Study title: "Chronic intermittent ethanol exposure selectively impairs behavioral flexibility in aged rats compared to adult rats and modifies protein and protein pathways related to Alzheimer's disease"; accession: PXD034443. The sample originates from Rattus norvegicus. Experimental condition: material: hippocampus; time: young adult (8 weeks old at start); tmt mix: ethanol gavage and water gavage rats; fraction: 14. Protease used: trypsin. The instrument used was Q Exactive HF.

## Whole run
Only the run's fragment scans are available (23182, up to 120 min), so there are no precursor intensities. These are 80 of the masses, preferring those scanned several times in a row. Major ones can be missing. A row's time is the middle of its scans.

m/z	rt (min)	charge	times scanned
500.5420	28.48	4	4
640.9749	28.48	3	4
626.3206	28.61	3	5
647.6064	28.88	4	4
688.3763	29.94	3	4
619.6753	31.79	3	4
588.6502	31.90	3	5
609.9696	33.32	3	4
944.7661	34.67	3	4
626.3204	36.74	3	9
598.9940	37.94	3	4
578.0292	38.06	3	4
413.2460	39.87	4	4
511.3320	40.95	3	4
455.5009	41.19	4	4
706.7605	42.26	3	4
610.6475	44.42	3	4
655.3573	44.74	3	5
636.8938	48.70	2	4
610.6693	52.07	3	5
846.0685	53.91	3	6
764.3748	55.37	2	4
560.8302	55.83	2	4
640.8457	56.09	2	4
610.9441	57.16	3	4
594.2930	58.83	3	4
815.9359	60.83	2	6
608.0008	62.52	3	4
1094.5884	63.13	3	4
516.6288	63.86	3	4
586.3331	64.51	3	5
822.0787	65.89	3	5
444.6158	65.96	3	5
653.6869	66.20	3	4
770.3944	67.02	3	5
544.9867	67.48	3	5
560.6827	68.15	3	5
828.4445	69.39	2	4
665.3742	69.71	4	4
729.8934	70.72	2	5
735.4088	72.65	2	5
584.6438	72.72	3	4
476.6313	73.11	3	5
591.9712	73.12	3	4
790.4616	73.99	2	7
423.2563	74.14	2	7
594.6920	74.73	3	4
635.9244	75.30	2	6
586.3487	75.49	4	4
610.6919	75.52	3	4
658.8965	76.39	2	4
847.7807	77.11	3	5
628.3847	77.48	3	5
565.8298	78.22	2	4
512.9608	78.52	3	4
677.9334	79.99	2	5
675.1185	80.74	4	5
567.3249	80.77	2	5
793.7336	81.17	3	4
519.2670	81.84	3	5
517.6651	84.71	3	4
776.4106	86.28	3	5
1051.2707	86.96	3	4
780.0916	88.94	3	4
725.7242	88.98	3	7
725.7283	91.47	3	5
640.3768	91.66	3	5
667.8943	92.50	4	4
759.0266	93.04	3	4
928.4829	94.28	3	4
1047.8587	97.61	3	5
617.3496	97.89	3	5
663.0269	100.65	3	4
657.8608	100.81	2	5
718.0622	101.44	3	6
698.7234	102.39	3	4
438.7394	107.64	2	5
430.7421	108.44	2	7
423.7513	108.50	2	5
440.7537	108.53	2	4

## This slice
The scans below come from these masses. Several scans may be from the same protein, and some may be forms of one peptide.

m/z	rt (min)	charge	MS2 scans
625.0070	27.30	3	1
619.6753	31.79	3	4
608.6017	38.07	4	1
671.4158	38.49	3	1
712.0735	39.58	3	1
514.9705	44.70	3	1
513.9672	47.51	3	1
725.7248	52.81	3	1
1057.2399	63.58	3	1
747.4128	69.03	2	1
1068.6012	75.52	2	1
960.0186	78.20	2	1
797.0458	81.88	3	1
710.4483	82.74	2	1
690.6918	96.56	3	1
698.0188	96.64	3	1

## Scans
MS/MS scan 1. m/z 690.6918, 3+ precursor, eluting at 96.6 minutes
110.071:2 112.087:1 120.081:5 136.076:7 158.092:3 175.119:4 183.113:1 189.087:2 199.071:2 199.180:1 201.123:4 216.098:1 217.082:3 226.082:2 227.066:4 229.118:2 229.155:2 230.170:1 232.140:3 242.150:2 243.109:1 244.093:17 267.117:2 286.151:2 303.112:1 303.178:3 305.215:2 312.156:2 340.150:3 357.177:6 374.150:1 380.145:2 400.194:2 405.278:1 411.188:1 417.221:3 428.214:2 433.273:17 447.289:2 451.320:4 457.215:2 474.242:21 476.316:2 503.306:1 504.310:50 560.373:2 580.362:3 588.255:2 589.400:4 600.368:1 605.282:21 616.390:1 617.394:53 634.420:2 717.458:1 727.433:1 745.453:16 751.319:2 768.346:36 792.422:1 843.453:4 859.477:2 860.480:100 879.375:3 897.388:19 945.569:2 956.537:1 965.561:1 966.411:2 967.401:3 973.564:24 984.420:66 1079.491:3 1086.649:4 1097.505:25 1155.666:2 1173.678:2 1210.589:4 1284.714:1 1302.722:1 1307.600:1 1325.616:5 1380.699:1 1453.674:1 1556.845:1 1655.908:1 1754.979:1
Annotated peaks: 112.09 -> imm. R-NH3 | 136.08 -> imm. Y | 158.09 -> y_1-NH3 | 175.12 -> y_1 | 183.11 -> int(LS-H2O) | 189.09 -> int(SE-CO) | 199.07 -> int(SE-H2O) | 201.12 -> int(LS) | 216.10 -> int(QD-CO) | 217.08 -> int(SE) | 229.12 -> int(DL) | 232.14 -> y_2 | 242.15 -> int(LQ) | 243.11 -> int(GNA) | 244.09 -> int(QD) | 286.15 -> y_3-NH3 | 303.11 -> int(MGN) | 303.18 -> y_3 | 305.22 -> intact tag | 357.18 -> int(LQD) | 374.15 -> int(MGNA) | 380.15 -> int(SEY) | 400.19 -> y_4-NH3 | 405.28 -> a_1 | 417.22 -> y_4 | 428.21 -> int(ALQD) | 433.27 -> b_1 | 457.22 -> y_5-NH3 | 474.24 -> y_5 | 476.32 -> a_2 | 504.31 -> b_2 | 588.26 -> y_6-NH3 | 589.40 -> a_3 | 600.37 -> b_3-NH3 | 605.28 -> y_6 | 617.39 -> b_3 | 717.46 -> a_4 | 745.45 -> b_4 | 751.32 -> y_7-NH3 | 768.35 -> y_7 | 843.45 -> b_5-NH3 | 860.48 -> b_5 | 879.38 -> y_8-H2O | 897.39 -> y_8 | 945.57 -> a_6 | 956.54 -> b_6-NH3 | 966.41 -> y_9-H2O | 967.40 -> y_9-NH3 | 973.56 -> b_6 | 984.42 -> y_9 | 1079.49 -> y_10-H2O | 1086.65 -> b_7 | 1097.51 -> y_10 | 1155.67 -> b_8-H2O | 1173.68 -> b_8 | 1210.59 -> y_11 | 1284.71 -> b_9-H2O | 1302.72 -> b_9 | 1307.60 -> y_12-H2O | 1325.62 -> y_12 | 1453.67 -> y_13
Candidates, best first:
1. [TMTpro]-QALQDLLSEYMGNAGR (very high, 99%)

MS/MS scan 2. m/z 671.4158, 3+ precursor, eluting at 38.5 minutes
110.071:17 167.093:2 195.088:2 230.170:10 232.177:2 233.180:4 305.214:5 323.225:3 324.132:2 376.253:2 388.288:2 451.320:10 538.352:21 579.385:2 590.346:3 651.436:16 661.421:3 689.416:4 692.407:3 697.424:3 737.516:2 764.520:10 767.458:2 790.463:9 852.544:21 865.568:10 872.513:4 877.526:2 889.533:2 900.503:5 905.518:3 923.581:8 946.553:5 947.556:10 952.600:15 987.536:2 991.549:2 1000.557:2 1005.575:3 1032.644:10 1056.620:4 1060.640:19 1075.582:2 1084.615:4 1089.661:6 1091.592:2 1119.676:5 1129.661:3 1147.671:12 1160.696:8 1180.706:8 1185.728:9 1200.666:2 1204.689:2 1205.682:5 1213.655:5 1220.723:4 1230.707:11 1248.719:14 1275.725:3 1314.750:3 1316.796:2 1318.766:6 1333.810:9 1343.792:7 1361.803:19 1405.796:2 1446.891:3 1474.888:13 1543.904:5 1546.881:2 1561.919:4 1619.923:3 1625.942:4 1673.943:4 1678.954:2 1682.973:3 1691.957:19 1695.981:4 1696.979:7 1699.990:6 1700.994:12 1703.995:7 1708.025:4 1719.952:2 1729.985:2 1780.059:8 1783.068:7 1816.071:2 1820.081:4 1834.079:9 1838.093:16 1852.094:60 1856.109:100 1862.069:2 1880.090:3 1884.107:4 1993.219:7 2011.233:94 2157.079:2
Annotated peaks: 110.07 -> imm. H | 305.21 -> intact tag | 324.13 -> int(DAH) | 451.32 -> y_1 | 538.35 -> y_2 | 651.44 -> y_3 | 737.52 -> b_1 | 764.52 -> y_4 | 852.54 -> b_2 | 865.57 -> y_5 | 923.58 -> b_3 | 952.60 -> y_6 | 1032.64 -> a_4 | 1060.64 -> b_4 | 1089.66 -> y_7 | 1119.68 -> a_5 | 1129.66 -> b_5-H2O | 1147.67 -> b_5 | 1160.70 -> y_8 | 1220.72 -> a_6 | 1230.71 -> b_6-H2O | 1248.72 -> b_6 | 1275.73 -> y_9 | 1333.81 -> a_7 | 1343.79 -> b_7-H2O | 1361.80 -> b_7 | 1446.89 -> a_8 | 1474.89 -> b_8 | 1543.90 -> b_9-H2O | 1561.92 -> b_9
Candidates, best first:
1. [TMTpro]-K[TMTpro]DAHSTLLSK[TMTpro] (very high, 99%)

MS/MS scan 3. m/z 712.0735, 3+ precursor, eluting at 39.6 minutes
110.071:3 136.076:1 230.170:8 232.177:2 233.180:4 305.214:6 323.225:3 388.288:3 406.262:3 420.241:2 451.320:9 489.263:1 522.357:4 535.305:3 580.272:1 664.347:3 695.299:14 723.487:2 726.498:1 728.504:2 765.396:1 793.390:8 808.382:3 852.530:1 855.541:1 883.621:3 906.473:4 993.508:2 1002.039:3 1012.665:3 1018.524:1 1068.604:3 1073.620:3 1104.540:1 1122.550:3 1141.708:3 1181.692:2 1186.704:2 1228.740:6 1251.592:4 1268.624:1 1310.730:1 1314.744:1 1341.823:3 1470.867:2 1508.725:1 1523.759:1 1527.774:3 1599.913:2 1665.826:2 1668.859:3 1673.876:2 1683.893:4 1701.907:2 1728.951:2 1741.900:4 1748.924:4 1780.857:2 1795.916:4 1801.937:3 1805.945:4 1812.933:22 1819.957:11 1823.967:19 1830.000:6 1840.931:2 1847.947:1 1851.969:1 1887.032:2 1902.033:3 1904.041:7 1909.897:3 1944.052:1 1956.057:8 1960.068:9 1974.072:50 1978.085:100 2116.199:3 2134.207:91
Annotated peaks: 305.21 -> intact tag | 406.26 -> b_1 | 451.32 -> y_1 | 535.31 -> b_2 | 664.35 -> b_3 | 765.40 -> a_4 | 793.39 -> b_4 | 883.62 -> y_2 | 906.47 -> b_5 | 993.51 -> b_6 | 1012.67 -> y_3 | 1104.54 -> b_7-H2O | 1122.55 -> b_7 | 1141.71 -> y_4 | 1228.74 -> y_5 | 1251.59 -> b_8 | 1341.82 -> y_6 | 1470.87 -> y_7 | 1599.91 -> y_8 | 1683.89 -> b_9 | 1728.95 -> y_9 | 2134.21 -> prec
Candidates, best first:
1. [TMTpro]-TEEELSEEK[TMTpro]K[TMTpro] (high, 90%)

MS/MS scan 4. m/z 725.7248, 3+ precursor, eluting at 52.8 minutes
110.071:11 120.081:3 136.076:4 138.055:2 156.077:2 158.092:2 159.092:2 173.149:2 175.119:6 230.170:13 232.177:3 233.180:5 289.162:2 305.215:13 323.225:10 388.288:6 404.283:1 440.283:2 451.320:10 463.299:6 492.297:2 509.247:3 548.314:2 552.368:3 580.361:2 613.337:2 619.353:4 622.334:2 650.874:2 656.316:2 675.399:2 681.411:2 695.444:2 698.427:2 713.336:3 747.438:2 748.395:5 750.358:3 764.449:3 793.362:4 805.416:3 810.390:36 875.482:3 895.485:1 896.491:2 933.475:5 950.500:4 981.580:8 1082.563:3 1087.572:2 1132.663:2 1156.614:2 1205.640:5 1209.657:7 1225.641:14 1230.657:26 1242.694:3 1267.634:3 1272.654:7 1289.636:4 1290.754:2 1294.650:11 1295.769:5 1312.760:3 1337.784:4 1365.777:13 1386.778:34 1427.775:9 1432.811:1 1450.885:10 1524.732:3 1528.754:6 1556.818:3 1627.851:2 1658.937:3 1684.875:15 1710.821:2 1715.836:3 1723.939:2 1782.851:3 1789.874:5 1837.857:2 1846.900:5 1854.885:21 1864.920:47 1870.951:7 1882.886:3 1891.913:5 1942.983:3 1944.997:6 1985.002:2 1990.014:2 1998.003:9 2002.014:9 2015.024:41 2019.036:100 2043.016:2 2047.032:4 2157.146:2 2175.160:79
Annotated peaks: 120.08 -> imm. F | 136.08 -> imm. Y | 158.09 -> y_1-NH3 | 159.09 -> imm. W | 175.12 -> y_1 | 289.16 -> y_3 | 305.22 -> intact tag | 463.30 -> a_1 | 509.25 -> y_5 | 548.31 -> b_2 | 613.34 -> y_9-NH3++ | 619.35 -> b_3 | 656.32 -> y_6 | 713.34 -> y_7 | 748.40 -> b_4 | 793.36 -> y_8-NH3 | 805.42 -> b_5 | 810.39 -> y_8 | 933.48 -> b_6 | 1242.69 -> y_9 | 1337.78 -> a_7 | 1365.78 -> b_7 | 1427.78 -> y_11 | 1556.82 -> y_12 | 1627.85 -> y_13 | 1684.88 -> y_14 | 1723.94 -> b_11 | 2175.16 -> prec
Candidates, best first:
1. [TMTpro]-WGAEGQK[TMTpro]PGFGYGGR (very high, 99%)

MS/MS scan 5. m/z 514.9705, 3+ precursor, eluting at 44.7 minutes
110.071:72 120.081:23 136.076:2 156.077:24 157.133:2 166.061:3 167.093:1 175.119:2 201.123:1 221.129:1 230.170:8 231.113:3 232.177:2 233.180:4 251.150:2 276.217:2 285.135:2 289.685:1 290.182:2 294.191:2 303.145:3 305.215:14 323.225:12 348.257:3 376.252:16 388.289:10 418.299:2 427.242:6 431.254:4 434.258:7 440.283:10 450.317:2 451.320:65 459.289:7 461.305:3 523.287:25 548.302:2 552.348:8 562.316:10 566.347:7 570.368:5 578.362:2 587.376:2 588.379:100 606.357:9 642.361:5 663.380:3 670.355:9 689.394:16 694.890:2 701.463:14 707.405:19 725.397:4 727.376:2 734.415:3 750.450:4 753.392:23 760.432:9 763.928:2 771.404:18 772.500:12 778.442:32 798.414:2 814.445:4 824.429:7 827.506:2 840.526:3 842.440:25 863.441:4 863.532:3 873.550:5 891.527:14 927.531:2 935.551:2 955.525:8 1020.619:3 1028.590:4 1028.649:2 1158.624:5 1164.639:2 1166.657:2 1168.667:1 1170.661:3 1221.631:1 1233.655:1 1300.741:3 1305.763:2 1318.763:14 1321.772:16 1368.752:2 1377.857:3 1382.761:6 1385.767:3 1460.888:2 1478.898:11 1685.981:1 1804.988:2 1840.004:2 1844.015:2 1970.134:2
Annotated peaks: 110.07 -> imm. H | 120.08 -> imm. F | 251.15 -> int(IH) | 305.22 -> intact tag | 348.26 -> a_1 | 376.25 -> b_1 | 451.32 -> y_1 | 459.29 -> b_2-CH4SO | 523.29 -> b_2 | 570.37 -> y_2-H2O | 588.38 -> y_2 | 606.36 -> b_3-CH4SO | 642.36 -> a_3 | 670.36 -> b_3 | 701.46 -> y_3 | 707.41 -> b_4-CH4SO | 753.39 -> b_4-H2O | 771.40 -> b_4 | 772.50 -> y_4 | 778.44 -> b_5-CH4SO | 814.45 -> a_5 | 824.43 -> b_5-H2O | 842.44 -> b_5 | 873.55 -> y_5 | 891.53 -> b_6-CH4SO | 927.53 -> a_6 | 955.53 -> b_6 | 1020.62 -> y_6 | 1028.59 -> b_7-CH4SO
Candidates, best first:
1. [TMTpro]-AM[Oxidation]FTAIHK[TMTpro] (very high, 99%)

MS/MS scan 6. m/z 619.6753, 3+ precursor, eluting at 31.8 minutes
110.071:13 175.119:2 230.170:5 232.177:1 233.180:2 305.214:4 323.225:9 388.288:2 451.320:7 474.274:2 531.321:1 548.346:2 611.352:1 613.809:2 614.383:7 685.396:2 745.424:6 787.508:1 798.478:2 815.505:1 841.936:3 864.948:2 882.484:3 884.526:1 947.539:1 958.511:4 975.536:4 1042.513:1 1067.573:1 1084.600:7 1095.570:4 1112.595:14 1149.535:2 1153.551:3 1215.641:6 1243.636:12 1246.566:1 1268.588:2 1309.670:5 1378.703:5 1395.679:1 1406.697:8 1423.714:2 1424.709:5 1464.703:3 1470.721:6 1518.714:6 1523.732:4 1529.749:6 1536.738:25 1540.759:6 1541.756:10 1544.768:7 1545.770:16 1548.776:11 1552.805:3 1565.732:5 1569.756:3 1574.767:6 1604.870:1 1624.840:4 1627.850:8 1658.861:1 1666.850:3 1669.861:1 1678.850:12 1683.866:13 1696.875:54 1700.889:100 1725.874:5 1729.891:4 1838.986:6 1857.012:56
Annotated peaks: 110.07 -> imm. H | 305.21 -> intact tag | 451.32 -> y_1 | 531.32 -> b_2-NH3 | 548.35 -> b_2 | 613.81 -> b_8-NH3++ | 614.38 -> y_2 | 685.40 -> b_4-NH3 | 745.42 -> y_3 | 787.51 -> a_5 | 798.48 -> b_5-NH3 | 815.51 -> b_5 | 882.48 -> y_4 | 947.54 -> a_6 | 958.51 -> b_6-NH3 | 975.54 -> b_6 | 1042.51 -> y_5 | 1084.60 -> a_7 | 1095.57 -> b_7-NH3 | 1112.60 -> b_7 | 1215.64 -> a_8 | 1243.64 -> b_8 | 1309.67 -> y_8 | 1378.70 -> a_9 | 1406.70 -> b_9 | 1857.01 -> prec
Candidates, best first:
1. [TMTpro]-SRPGLC[Carbamidomethyl]HMYK[TMTpro] (very high, 99%)

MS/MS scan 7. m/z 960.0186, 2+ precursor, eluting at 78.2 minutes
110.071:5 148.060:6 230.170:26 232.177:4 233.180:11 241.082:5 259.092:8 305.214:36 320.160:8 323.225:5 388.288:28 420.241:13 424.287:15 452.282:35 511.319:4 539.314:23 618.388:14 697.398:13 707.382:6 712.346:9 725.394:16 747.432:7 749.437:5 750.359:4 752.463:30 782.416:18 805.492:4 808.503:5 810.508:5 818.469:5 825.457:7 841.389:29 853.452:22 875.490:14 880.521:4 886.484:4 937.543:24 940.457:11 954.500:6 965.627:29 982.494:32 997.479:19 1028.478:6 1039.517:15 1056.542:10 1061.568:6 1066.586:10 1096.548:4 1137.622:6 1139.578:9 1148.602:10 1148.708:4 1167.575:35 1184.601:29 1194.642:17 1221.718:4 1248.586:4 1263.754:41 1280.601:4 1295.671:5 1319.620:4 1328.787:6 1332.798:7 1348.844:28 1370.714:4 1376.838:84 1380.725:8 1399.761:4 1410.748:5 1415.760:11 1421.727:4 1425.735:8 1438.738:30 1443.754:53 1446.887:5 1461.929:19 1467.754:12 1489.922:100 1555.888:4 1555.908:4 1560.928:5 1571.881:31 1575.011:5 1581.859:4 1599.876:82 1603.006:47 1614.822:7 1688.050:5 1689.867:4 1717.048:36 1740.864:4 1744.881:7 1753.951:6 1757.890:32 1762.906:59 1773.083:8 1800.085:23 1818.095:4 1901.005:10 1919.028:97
Annotated peaks: 305.21 -> intact tag | 320.16 -> y_3 | 424.29 -> a_1 | 452.28 -> b_1 | 511.32 -> a_2 | 539.31 -> b_2 | 618.39 -> int(GQK[TMTpro]) | 697.40 -> a_3 | 707.38 -> b_3-H2O | 725.39 -> b_3 | 747.43 -> int(EGQK[TMTpro]) | 752.46 -> y_4 | 782.42 -> b_4 | 825.46 -> a_5 | 853.45 -> b_5 | 880.52 -> y_5 | 937.54 -> y_6 | 954.50 -> a_6 | 982.49 -> b_6 | 1039.52 -> b_7 | 1066.59 -> y_7 | 1137.62 -> y_8 | 1139.58 -> a_8 | 1167.58 -> b_8 | 1194.64 -> y_9 | 1380.73 -> y_10 | 1467.75 -> y_11 | 1571.88 -> a_9 | 1581.86 -> b_9-H2O | 1599.88 -> b_9 | 1753.95 -> b_11 | 1919.03 -> prec
Candidates, best first:
1. [TMTpro]-FSWGAEGQK[TMTpro]PGF (very high, 99%)

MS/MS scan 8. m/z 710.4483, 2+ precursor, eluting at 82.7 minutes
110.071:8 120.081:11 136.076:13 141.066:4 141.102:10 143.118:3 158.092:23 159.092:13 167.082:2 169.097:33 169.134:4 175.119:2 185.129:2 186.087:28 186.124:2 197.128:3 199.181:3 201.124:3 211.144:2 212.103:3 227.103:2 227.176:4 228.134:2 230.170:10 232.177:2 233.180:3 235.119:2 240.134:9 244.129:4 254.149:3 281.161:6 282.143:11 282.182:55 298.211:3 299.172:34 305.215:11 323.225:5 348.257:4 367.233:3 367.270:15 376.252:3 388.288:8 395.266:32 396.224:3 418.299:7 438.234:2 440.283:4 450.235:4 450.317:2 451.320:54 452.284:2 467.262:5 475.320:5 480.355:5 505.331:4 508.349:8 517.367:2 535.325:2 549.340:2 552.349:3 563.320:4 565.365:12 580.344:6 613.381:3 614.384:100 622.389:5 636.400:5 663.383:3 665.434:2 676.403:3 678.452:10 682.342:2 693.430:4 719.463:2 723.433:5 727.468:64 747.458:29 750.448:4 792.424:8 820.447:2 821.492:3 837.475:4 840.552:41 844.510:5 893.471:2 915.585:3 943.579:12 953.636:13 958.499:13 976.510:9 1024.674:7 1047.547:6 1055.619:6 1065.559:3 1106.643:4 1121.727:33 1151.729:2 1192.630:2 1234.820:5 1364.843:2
Annotated peaks: 136.08 -> imm. Y | 141.10 -> int(PA-CO) | 158.09 -> a_2 | 169.10 -> int(PA) | 185.13 -> int(AL) | 186.09 -> b_2 | 199.18 -> int(LL-CO) | 211.14 -> int(LP) | 227.18 -> int(LL) | 281.16 -> b_3-H2O | 282.14 -> b_3-NH3 | 282.18 -> int(ALP) | 298.21 -> int(ALL) | 299.17 -> b_3 | 305.22 -> intact tag | 395.27 -> int(LPAL) | 396.22 -> b_4 | 450.24 -> b_5-NH3 | 451.32 -> y_1 | 467.26 -> b_5 | 508.35 -> int(PALLI) | 552.35 -> a_6 | 563.32 -> b_6-NH3 | 580.34 -> b_6 | 614.38 -> y_2 | 665.43 -> a_7 | 676.40 -> b_7-NH3 | 693.43 -> b_7 | 727.47 -> y_3 | 840.55 -> y_4 | 953.64 -> y_5 | 1024.67 -> y_6 | 1121.73 -> y_7 | 1234.82 -> y_8
Candidates, best first:
1. NALPALLIYK[TMTpro] (very high, 99%)

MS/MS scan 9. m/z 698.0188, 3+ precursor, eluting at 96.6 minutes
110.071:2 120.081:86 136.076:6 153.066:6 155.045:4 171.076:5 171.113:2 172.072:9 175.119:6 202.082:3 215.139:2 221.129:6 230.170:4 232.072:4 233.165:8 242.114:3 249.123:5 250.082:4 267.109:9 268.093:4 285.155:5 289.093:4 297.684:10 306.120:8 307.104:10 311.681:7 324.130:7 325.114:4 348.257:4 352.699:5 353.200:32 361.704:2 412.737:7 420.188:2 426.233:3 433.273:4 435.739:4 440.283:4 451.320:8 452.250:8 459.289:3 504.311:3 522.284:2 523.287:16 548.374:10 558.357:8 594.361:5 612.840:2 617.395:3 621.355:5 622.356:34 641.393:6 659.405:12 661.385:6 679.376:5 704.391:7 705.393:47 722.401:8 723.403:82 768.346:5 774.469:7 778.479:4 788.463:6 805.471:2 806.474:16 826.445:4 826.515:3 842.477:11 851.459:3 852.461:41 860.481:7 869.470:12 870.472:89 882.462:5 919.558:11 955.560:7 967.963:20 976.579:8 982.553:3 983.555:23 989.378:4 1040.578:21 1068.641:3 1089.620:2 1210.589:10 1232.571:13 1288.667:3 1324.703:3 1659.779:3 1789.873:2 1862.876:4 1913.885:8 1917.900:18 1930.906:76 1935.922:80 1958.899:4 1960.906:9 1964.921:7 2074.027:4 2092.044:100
Annotated peaks: nothing assigned
Candidates, best first: unknown

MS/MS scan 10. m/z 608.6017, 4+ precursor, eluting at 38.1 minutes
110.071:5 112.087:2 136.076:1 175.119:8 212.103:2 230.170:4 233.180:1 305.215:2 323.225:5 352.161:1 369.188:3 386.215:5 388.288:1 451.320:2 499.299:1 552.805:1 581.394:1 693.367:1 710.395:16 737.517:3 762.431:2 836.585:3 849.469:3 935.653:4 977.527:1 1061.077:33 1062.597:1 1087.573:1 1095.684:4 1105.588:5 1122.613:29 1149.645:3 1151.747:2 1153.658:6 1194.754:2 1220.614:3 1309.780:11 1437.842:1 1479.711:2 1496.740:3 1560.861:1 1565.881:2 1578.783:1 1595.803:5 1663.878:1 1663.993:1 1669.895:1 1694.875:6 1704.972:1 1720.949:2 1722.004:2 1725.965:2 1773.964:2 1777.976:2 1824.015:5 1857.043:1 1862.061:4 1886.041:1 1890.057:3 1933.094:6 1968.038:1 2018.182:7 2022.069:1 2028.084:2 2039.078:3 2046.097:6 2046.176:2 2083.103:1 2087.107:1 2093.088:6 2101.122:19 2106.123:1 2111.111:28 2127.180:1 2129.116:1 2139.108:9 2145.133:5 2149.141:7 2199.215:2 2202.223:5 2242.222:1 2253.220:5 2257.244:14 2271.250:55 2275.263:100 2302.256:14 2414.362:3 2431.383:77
Annotated peaks: 112.09 -> imm. R-NH3 | 175.12 -> y_1 | 305.22 -> intact tag | 369.19 -> y_3-NH3 | 386.22 -> y_3 | 499.30 -> y_4 | 693.37 -> y_6-NH3 | 710.40 -> y_6 | 737.52 -> b_1 | 836.59 -> b_2 | 849.47 -> y_7-NH3 | 935.65 -> b_3 | 977.53 -> y_8-NH3 | 1095.68 -> b_4 | 1105.59 -> y_9-NH3 | 1122.61 -> y_9 | 1194.75 -> b_5 | 1220.61 -> y_10-NH3 | 1309.78 -> b_6 | 1437.84 -> b_7 | 1479.71 -> y_12-NH3 | 1496.74 -> y_12 | 1578.78 -> y_13-NH3 | 1595.80 -> y_13 | 1694.88 -> y_14 | 1704.97 -> b_9-NH3 | 1722.00 -> b_9 | 1933.09 -> b_11 | 2018.18 -> a_12 | 2046.18 -> b_12 | 2431.38 -> prec
Candidates, best first:
1. [TMTpro]-K[TMTpro]VVC[Carbamidomethyl]VDQQRPNIPNR (very high, 99%)

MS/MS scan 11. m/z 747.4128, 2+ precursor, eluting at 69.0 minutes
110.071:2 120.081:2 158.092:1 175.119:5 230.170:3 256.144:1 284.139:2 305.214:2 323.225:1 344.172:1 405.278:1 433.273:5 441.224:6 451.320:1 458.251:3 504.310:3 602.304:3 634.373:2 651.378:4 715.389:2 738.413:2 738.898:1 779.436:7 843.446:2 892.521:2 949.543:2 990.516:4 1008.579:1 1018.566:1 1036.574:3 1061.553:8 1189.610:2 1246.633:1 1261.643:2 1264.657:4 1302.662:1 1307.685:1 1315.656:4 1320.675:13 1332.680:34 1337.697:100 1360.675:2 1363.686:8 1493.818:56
Annotated peaks: 120.08 -> imm. F | 158.09 -> y_1-NH3 | 175.12 -> y_1 | 305.21 -> intact tag | 344.17 -> y_2-NH3 | 405.28 -> a_1 | 433.27 -> b_1 | 441.22 -> y_3-NH3 | 458.25 -> y_3 | 504.31 -> b_2 | 602.30 -> y_5 | 651.38 -> b_3 | 715.39 -> y_6 | 738.41 -> prec-H2O++ | 738.90 -> prec-NH3++ | 779.44 -> b_4 | 843.45 -> y_7 | 892.52 -> b_5 | 949.54 -> b_6 | 990.52 -> y_8 | 1008.58 -> a_7 | 1018.57 -> b_7-H2O | 1036.57 -> b_7 | 1061.55 -> y_9 | 1493.82 -> prec
Candidates, best first:
1. [TMTpro]-QAFQIGSPWR (very high, 99%)

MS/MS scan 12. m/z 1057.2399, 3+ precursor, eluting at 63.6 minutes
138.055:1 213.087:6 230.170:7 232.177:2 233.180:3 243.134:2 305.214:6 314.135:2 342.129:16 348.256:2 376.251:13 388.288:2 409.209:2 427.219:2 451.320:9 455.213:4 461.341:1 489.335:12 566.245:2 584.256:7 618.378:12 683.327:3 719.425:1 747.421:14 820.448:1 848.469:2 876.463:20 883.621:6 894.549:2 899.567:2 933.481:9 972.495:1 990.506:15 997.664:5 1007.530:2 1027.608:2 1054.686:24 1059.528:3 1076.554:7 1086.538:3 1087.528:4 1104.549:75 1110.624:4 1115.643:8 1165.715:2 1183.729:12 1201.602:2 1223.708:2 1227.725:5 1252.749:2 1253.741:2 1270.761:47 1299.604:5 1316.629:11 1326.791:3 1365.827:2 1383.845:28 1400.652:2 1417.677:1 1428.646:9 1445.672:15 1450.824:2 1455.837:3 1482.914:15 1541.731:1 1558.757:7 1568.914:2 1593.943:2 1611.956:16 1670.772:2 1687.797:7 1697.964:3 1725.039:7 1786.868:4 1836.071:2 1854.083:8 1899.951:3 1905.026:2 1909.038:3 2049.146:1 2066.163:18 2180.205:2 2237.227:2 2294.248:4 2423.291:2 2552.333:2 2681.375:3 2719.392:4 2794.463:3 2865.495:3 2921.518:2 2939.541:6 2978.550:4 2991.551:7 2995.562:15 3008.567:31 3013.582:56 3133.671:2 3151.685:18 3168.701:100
Annotated peaks: 213.09 -> int(PD) | 243.13 -> int(IE) | 305.21 -> intact tag | 342.13 -> int(PDE) | 348.26 -> a_1 | 376.25 -> b_1 | 451.32 -> y_1 | 455.21 -> int(PDEI) | 461.34 -> a_2 | 489.34 -> b_2 | 584.26 -> int(PDEIE) | 618.38 -> b_3 | 683.33 -> int(PDEIEV) | 719.43 -> a_4 | 747.42 -> b_4 | 848.47 -> a_5 | 876.46 -> b_5 | 883.62 -> y_2 | 933.48 -> b_6 | 972.50 -> b_7-H2O | 990.51 -> b_7 | 997.66 -> y_3 | 1054.69 -> y_4 | 1076.55 -> a_8 | 1086.54 -> b_8-H2O | 1087.53 -> b_8-NH3 | 1104.55 -> b_8 | 1165.72 -> y_5-H2O | 1183.73 -> y_5 | 1201.60 -> b_9 | 1252.75 -> y_6-H2O | 1253.74 -> y_6-NH3 | 1270.76 -> y_6 | 1299.60 -> b_10-NH3 | 1316.63 -> b_10 | 1365.83 -> y_7-H2O | 1383.85 -> y_7 | 1417.68 -> a_11 | 1428.65 -> b_11-NH3 | 1445.67 -> b_11 | 1482.91 -> y_8 | 1541.73 -> b_12-NH3 | 1558.76 -> b_12 | 1593.94 -> y_9-H2O | 1611.96 -> y_9 | 1670.77 -> b_13-NH3 | 1687.80 -> b_13 | 1725.04 -> y_10 | 1786.87 -> b_14 | 1836.07 -> y_11-H2O | 1854.08 -> y_11 | 1899.95 -> b_15 | 2049.15 -> y_13-NH3 | 2066.16 -> y_13 | 2180.21 -> y_14 | 2237.23 -> y_15 | 2294.25 -> y_16 | 2423.29 -> y_17 | 2552.33 -> y_18 | 2681.38 -> y_19 | 2719.39 -> b_20 | 2794.46 -> y_20
Candidates, best first:
1. [TMTpro]-AIEEEGGNPDEIEVISEGNK[TMTpro]K[TMTpro] (very high, 99%)

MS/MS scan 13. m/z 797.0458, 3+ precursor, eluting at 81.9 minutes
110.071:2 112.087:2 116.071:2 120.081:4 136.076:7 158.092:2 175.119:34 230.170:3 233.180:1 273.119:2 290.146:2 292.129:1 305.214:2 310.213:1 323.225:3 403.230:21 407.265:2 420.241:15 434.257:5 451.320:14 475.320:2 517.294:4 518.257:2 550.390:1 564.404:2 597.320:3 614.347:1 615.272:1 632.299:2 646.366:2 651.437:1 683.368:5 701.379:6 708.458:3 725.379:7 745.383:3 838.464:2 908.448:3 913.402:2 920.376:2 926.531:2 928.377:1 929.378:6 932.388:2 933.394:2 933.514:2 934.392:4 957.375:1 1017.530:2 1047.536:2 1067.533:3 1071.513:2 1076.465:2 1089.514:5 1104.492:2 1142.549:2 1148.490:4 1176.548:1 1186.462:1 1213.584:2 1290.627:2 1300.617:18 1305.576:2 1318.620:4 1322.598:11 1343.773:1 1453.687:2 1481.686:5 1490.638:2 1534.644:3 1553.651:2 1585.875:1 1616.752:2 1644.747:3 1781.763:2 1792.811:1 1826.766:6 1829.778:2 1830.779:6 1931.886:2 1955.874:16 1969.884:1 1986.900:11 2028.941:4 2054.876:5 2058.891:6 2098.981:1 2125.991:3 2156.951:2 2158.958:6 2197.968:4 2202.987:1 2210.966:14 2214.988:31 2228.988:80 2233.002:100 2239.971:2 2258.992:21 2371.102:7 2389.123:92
Annotated peaks: 112.09 -> imm. R-NH3 | 136.08 -> imm. Y | 158.09 -> y_1-NH3 | 175.12 -> y_1 | 273.12 -> y_2-NH3 | 290.15 -> y_2 | 305.21 -> intact tag | 403.23 -> y_3 | 434.26 -> b_1 | 518.26 -> y_4 | 597.32 -> b_2 | 615.27 -> y_5-NH3 | 632.30 -> y_5 | 725.38 -> b_3 | 745.38 -> y_6 | 838.46 -> b_4 | 908.45 -> y_7 | 1071.51 -> y_8 | 1089.51 -> b_6 | 1142.55 -> y_9 | 1176.55 -> b_7 | 1213.58 -> y_10 | 1290.63 -> a_9 | 1300.62 -> y_11 | 1318.62 -> b_9 | 1453.69 -> a_10 | 1481.69 -> b_10 | 1534.64 -> y_13-NH3 | 1616.75 -> a_11 | 1644.75 -> b_11 | 1792.81 -> y_15 | 1955.87 -> y_16 | 1969.88 -> b_14-NH3 | 1986.90 -> b_14 | 2197.97 -> b_16-NH3 | 2389.12 -> prec
Candidates, best first:
1. [TMTpro]-EYQLNDSAAYYLNDLDR plus a sodium ion in place of a proton (+21.982 Da), site not determined (high, 90%)

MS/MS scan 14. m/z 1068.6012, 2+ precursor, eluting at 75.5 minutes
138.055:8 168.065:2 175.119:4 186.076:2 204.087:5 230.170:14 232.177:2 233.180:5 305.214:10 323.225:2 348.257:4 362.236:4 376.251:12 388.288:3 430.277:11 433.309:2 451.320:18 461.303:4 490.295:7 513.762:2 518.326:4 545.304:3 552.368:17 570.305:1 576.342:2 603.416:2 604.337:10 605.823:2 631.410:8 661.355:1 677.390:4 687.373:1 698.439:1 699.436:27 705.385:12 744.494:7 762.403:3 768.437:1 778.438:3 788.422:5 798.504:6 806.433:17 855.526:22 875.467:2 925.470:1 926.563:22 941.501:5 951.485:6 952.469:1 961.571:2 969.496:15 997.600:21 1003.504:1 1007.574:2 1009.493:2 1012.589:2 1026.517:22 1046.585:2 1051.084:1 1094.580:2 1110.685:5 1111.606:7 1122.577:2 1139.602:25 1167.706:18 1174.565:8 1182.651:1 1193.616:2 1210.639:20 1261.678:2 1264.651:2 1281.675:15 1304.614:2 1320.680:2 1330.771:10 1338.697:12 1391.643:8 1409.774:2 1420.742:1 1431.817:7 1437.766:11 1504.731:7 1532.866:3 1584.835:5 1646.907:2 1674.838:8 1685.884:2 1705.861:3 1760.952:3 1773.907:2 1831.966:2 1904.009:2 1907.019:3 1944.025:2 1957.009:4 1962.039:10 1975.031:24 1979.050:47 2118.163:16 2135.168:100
Annotated peaks: 305.21 -> intact tag | 348.26 -> a_1 | 376.25 -> b_1 | 433.31 -> y_1-H2O | 451.32 -> y_1 | 490.30 -> b_2 | 552.37 -> y_2 | 576.34 -> a_3 | 604.34 -> b_3 | 677.39 -> a_4 | 687.37 -> b_4-H2O | 699.44 -> y_3 | 705.39 -> b_4 | 778.44 -> a_5 | 788.42 -> b_5-H2O | 798.50 -> y_4 | 806.43 -> b_5 | 855.53 -> y_5 | 926.56 -> y_6 | 941.50 -> a_6 | 951.49 -> b_6-H2O | 952.47 -> b_6-NH3 | 969.50 -> b_6 | 997.60 -> y_7 | 1009.49 -> b_7-NH3 | 1026.52 -> b_7 | 1110.69 -> y_8 | 1111.61 -> a_8 | 1122.58 -> b_8-NH3 | 1139.60 -> b_8 | 1167.71 -> y_9 | 1182.65 -> a_9 | 1193.62 -> b_9-NH3 | 1210.64 -> b_9 | 1264.65 -> b_10-NH3 | 1281.68 -> b_10 | 1320.68 -> b_11-H2O | 1330.77 -> y_10 | 1338.70 -> b_11 | 1409.77 -> a_12 | 1420.74 -> b_12-NH3 | 1431.82 -> y_11 | 1437.77 -> b_12 | 1532.87 -> y_12 | 1584.84 -> b_13 | 1646.91 -> y_13 | 1685.88 -> b_14 | 1760.95 -> y_14
Candidates, best first:
1. [TMTpro]-ANNTTYGLAAGVFTK[TMTpro] (very high, 99%)

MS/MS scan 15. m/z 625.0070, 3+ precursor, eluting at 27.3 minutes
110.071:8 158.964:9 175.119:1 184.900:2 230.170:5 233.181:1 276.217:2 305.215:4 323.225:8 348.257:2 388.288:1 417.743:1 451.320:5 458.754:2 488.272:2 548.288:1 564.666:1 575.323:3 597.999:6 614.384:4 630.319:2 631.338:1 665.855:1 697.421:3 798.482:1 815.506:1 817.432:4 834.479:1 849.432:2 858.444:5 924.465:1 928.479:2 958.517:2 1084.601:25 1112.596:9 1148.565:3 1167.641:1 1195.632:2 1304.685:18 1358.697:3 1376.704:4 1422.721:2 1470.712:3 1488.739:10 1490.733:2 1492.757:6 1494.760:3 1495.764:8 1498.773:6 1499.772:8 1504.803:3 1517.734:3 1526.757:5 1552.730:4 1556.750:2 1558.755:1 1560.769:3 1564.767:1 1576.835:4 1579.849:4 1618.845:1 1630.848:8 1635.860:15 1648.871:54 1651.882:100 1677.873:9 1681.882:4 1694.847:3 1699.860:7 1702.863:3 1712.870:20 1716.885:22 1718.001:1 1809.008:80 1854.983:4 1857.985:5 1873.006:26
Compared with scan 6, the neutral mass is about 16.00 Da heavier. Recurring here: that scan's b_5, b_7, y_1 and y_2.
Annotated peaks: 110.07 -> imm. H | 305.22 -> intact tag | 451.32 -> y_1 | 488.27 -> b_6++ | 548.29 -> b_7-NH3++ | 614.38 -> y_2 | 630.32 -> b_8++ | 697.42 -> y_3-CH4SO | 798.48 -> b_5-NH3 | 815.51 -> b_5 | 834.48 -> y_4-CH4SO | 958.52 -> b_6-NH3 | 1084.60 -> a_7 | 1112.60 -> b_7 | 1195.63 -> b_8-CH4SO | 1358.70 -> b_9-CH4SO | 1873.01 -> prec
Candidates, best first:
1. [TMTpro]-SRPGLC[Carbamidomethyl]HM[Oxidation]YK[TMTpro] (high, 90%)

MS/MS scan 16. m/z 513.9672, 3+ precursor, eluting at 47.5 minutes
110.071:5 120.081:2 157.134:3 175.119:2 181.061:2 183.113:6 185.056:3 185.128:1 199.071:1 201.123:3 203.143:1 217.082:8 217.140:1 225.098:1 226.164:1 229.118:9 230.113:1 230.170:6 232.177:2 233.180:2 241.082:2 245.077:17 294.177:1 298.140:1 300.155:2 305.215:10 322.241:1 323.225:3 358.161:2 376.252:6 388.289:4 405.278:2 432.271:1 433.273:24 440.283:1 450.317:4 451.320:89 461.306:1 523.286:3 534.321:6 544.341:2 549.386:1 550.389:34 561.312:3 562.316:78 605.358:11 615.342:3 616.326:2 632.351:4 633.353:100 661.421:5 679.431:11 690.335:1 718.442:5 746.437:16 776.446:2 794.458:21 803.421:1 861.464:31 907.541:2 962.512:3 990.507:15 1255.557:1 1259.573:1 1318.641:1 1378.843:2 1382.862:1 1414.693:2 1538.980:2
Annotated peaks: 157.13 -> int(AI-CO) | 185.13 -> int(AI) | 201.12 -> int(ID-CO) | 217.08 -> int(DE-CO) | 226.16 -> y_1++ | 229.12 -> int(ID) | 245.08 -> int(DE) | 300.16 -> int(AID) | 305.22 -> intact tag | 358.16 -> int(IDE) | 405.28 -> a_1 | 433.27 -> b_1 | 451.32 -> y_1 | 534.32 -> a_2 | 550.39 -> y_2 | 562.32 -> b_2 | 605.36 -> a_3 | 615.34 -> b_3-H2O | 616.33 -> b_3-NH3 | 633.35 -> b_3 | 661.42 -> y_3-H2O | 679.43 -> y_3 | 718.44 -> a_4 | 746.44 -> b_4 | 776.45 -> y_4-H2O | 794.46 -> y_4 | 861.46 -> b_5 | 907.54 -> y_5 | 962.51 -> a_6 | 990.51 -> b_6
Candidates, best first:
1. [TMTpro]-QEAIDEVK[TMTpro] (very high, 99%)

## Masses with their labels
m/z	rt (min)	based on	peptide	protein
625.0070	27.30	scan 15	[TMTpro]-SRPGLC[Carbamidomethyl]HM[Oxidation]YK[TMTpro]	Mbp
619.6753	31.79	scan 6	[TMTpro]-SRPGLC[Carbamidomethyl]HMYK[TMTpro]	Mbp
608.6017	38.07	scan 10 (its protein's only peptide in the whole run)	[TMTpro]-K[TMTpro]VVC[Carbamidomethyl]VDQQRPNIPNR	Acvr1 (rests on one peptide)
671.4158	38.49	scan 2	[TMTpro]-K[TMTpro]DAHSTLLSK[TMTpro]	Nipsnap1
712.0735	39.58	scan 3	[TMTpro]-TEEELSEEK[TMTpro]K[TMTpro]	Mical3
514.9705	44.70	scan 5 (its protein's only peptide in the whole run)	[TMTpro]-AM[Oxidation]FTAIHK[TMTpro]	Gmpr (rests on one peptide)
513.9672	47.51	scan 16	[TMTpro]-QEAIDEVK[TMTpro]	Rabep1
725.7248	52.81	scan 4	[TMTpro]-WGAEGQK[TMTpro]PGFGYGGR	Mbp
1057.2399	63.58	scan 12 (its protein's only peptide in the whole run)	[TMTpro]-AIEEEGGNPDEIEVISEGNK[TMTpro]K[TMTpro]	Safb (rests on one peptide)
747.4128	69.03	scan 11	[TMTpro]-QAFQIGSPWR	Aldh1a1 (or a close relative)
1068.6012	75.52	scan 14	[TMTpro]-ANNTTYGLAAGVFTK[TMTpro]	Aldh1a1
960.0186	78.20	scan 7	[TMTpro]-FSWGAEGQK[TMTpro]PGF	Mbp
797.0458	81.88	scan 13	[TMTpro]-EYQLNDSAAYYLNDLDR and a sodium ion in place of a proton (+21.982 Da), position not fixed by the fragments	Gnai1 (or a close relative)
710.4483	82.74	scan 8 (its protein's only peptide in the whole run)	NALPALLIYK[TMTpro]	Pdcl (rests on one peptide)
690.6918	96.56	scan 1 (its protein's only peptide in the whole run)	[TMTpro]-QALQDLLSEYMGNAGR	Ctnna1 (rests on one peptide)
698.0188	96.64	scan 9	not assigned	-

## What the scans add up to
- Scans 4, 6, 7 and 15: 3 peptides of Myelin basic protein (Mbp, P02688). These scans cover residues 76-85 and 138-154 of its 195 residues.
- Scans 11 and 14: 2 peptides of Aldehyde dehydrogenase 1A1 (Aldh1a1, P51647). These scans cover residues 69-78 and 421-435 of its 501 residues. 1 of the peptides could also come from a close relative.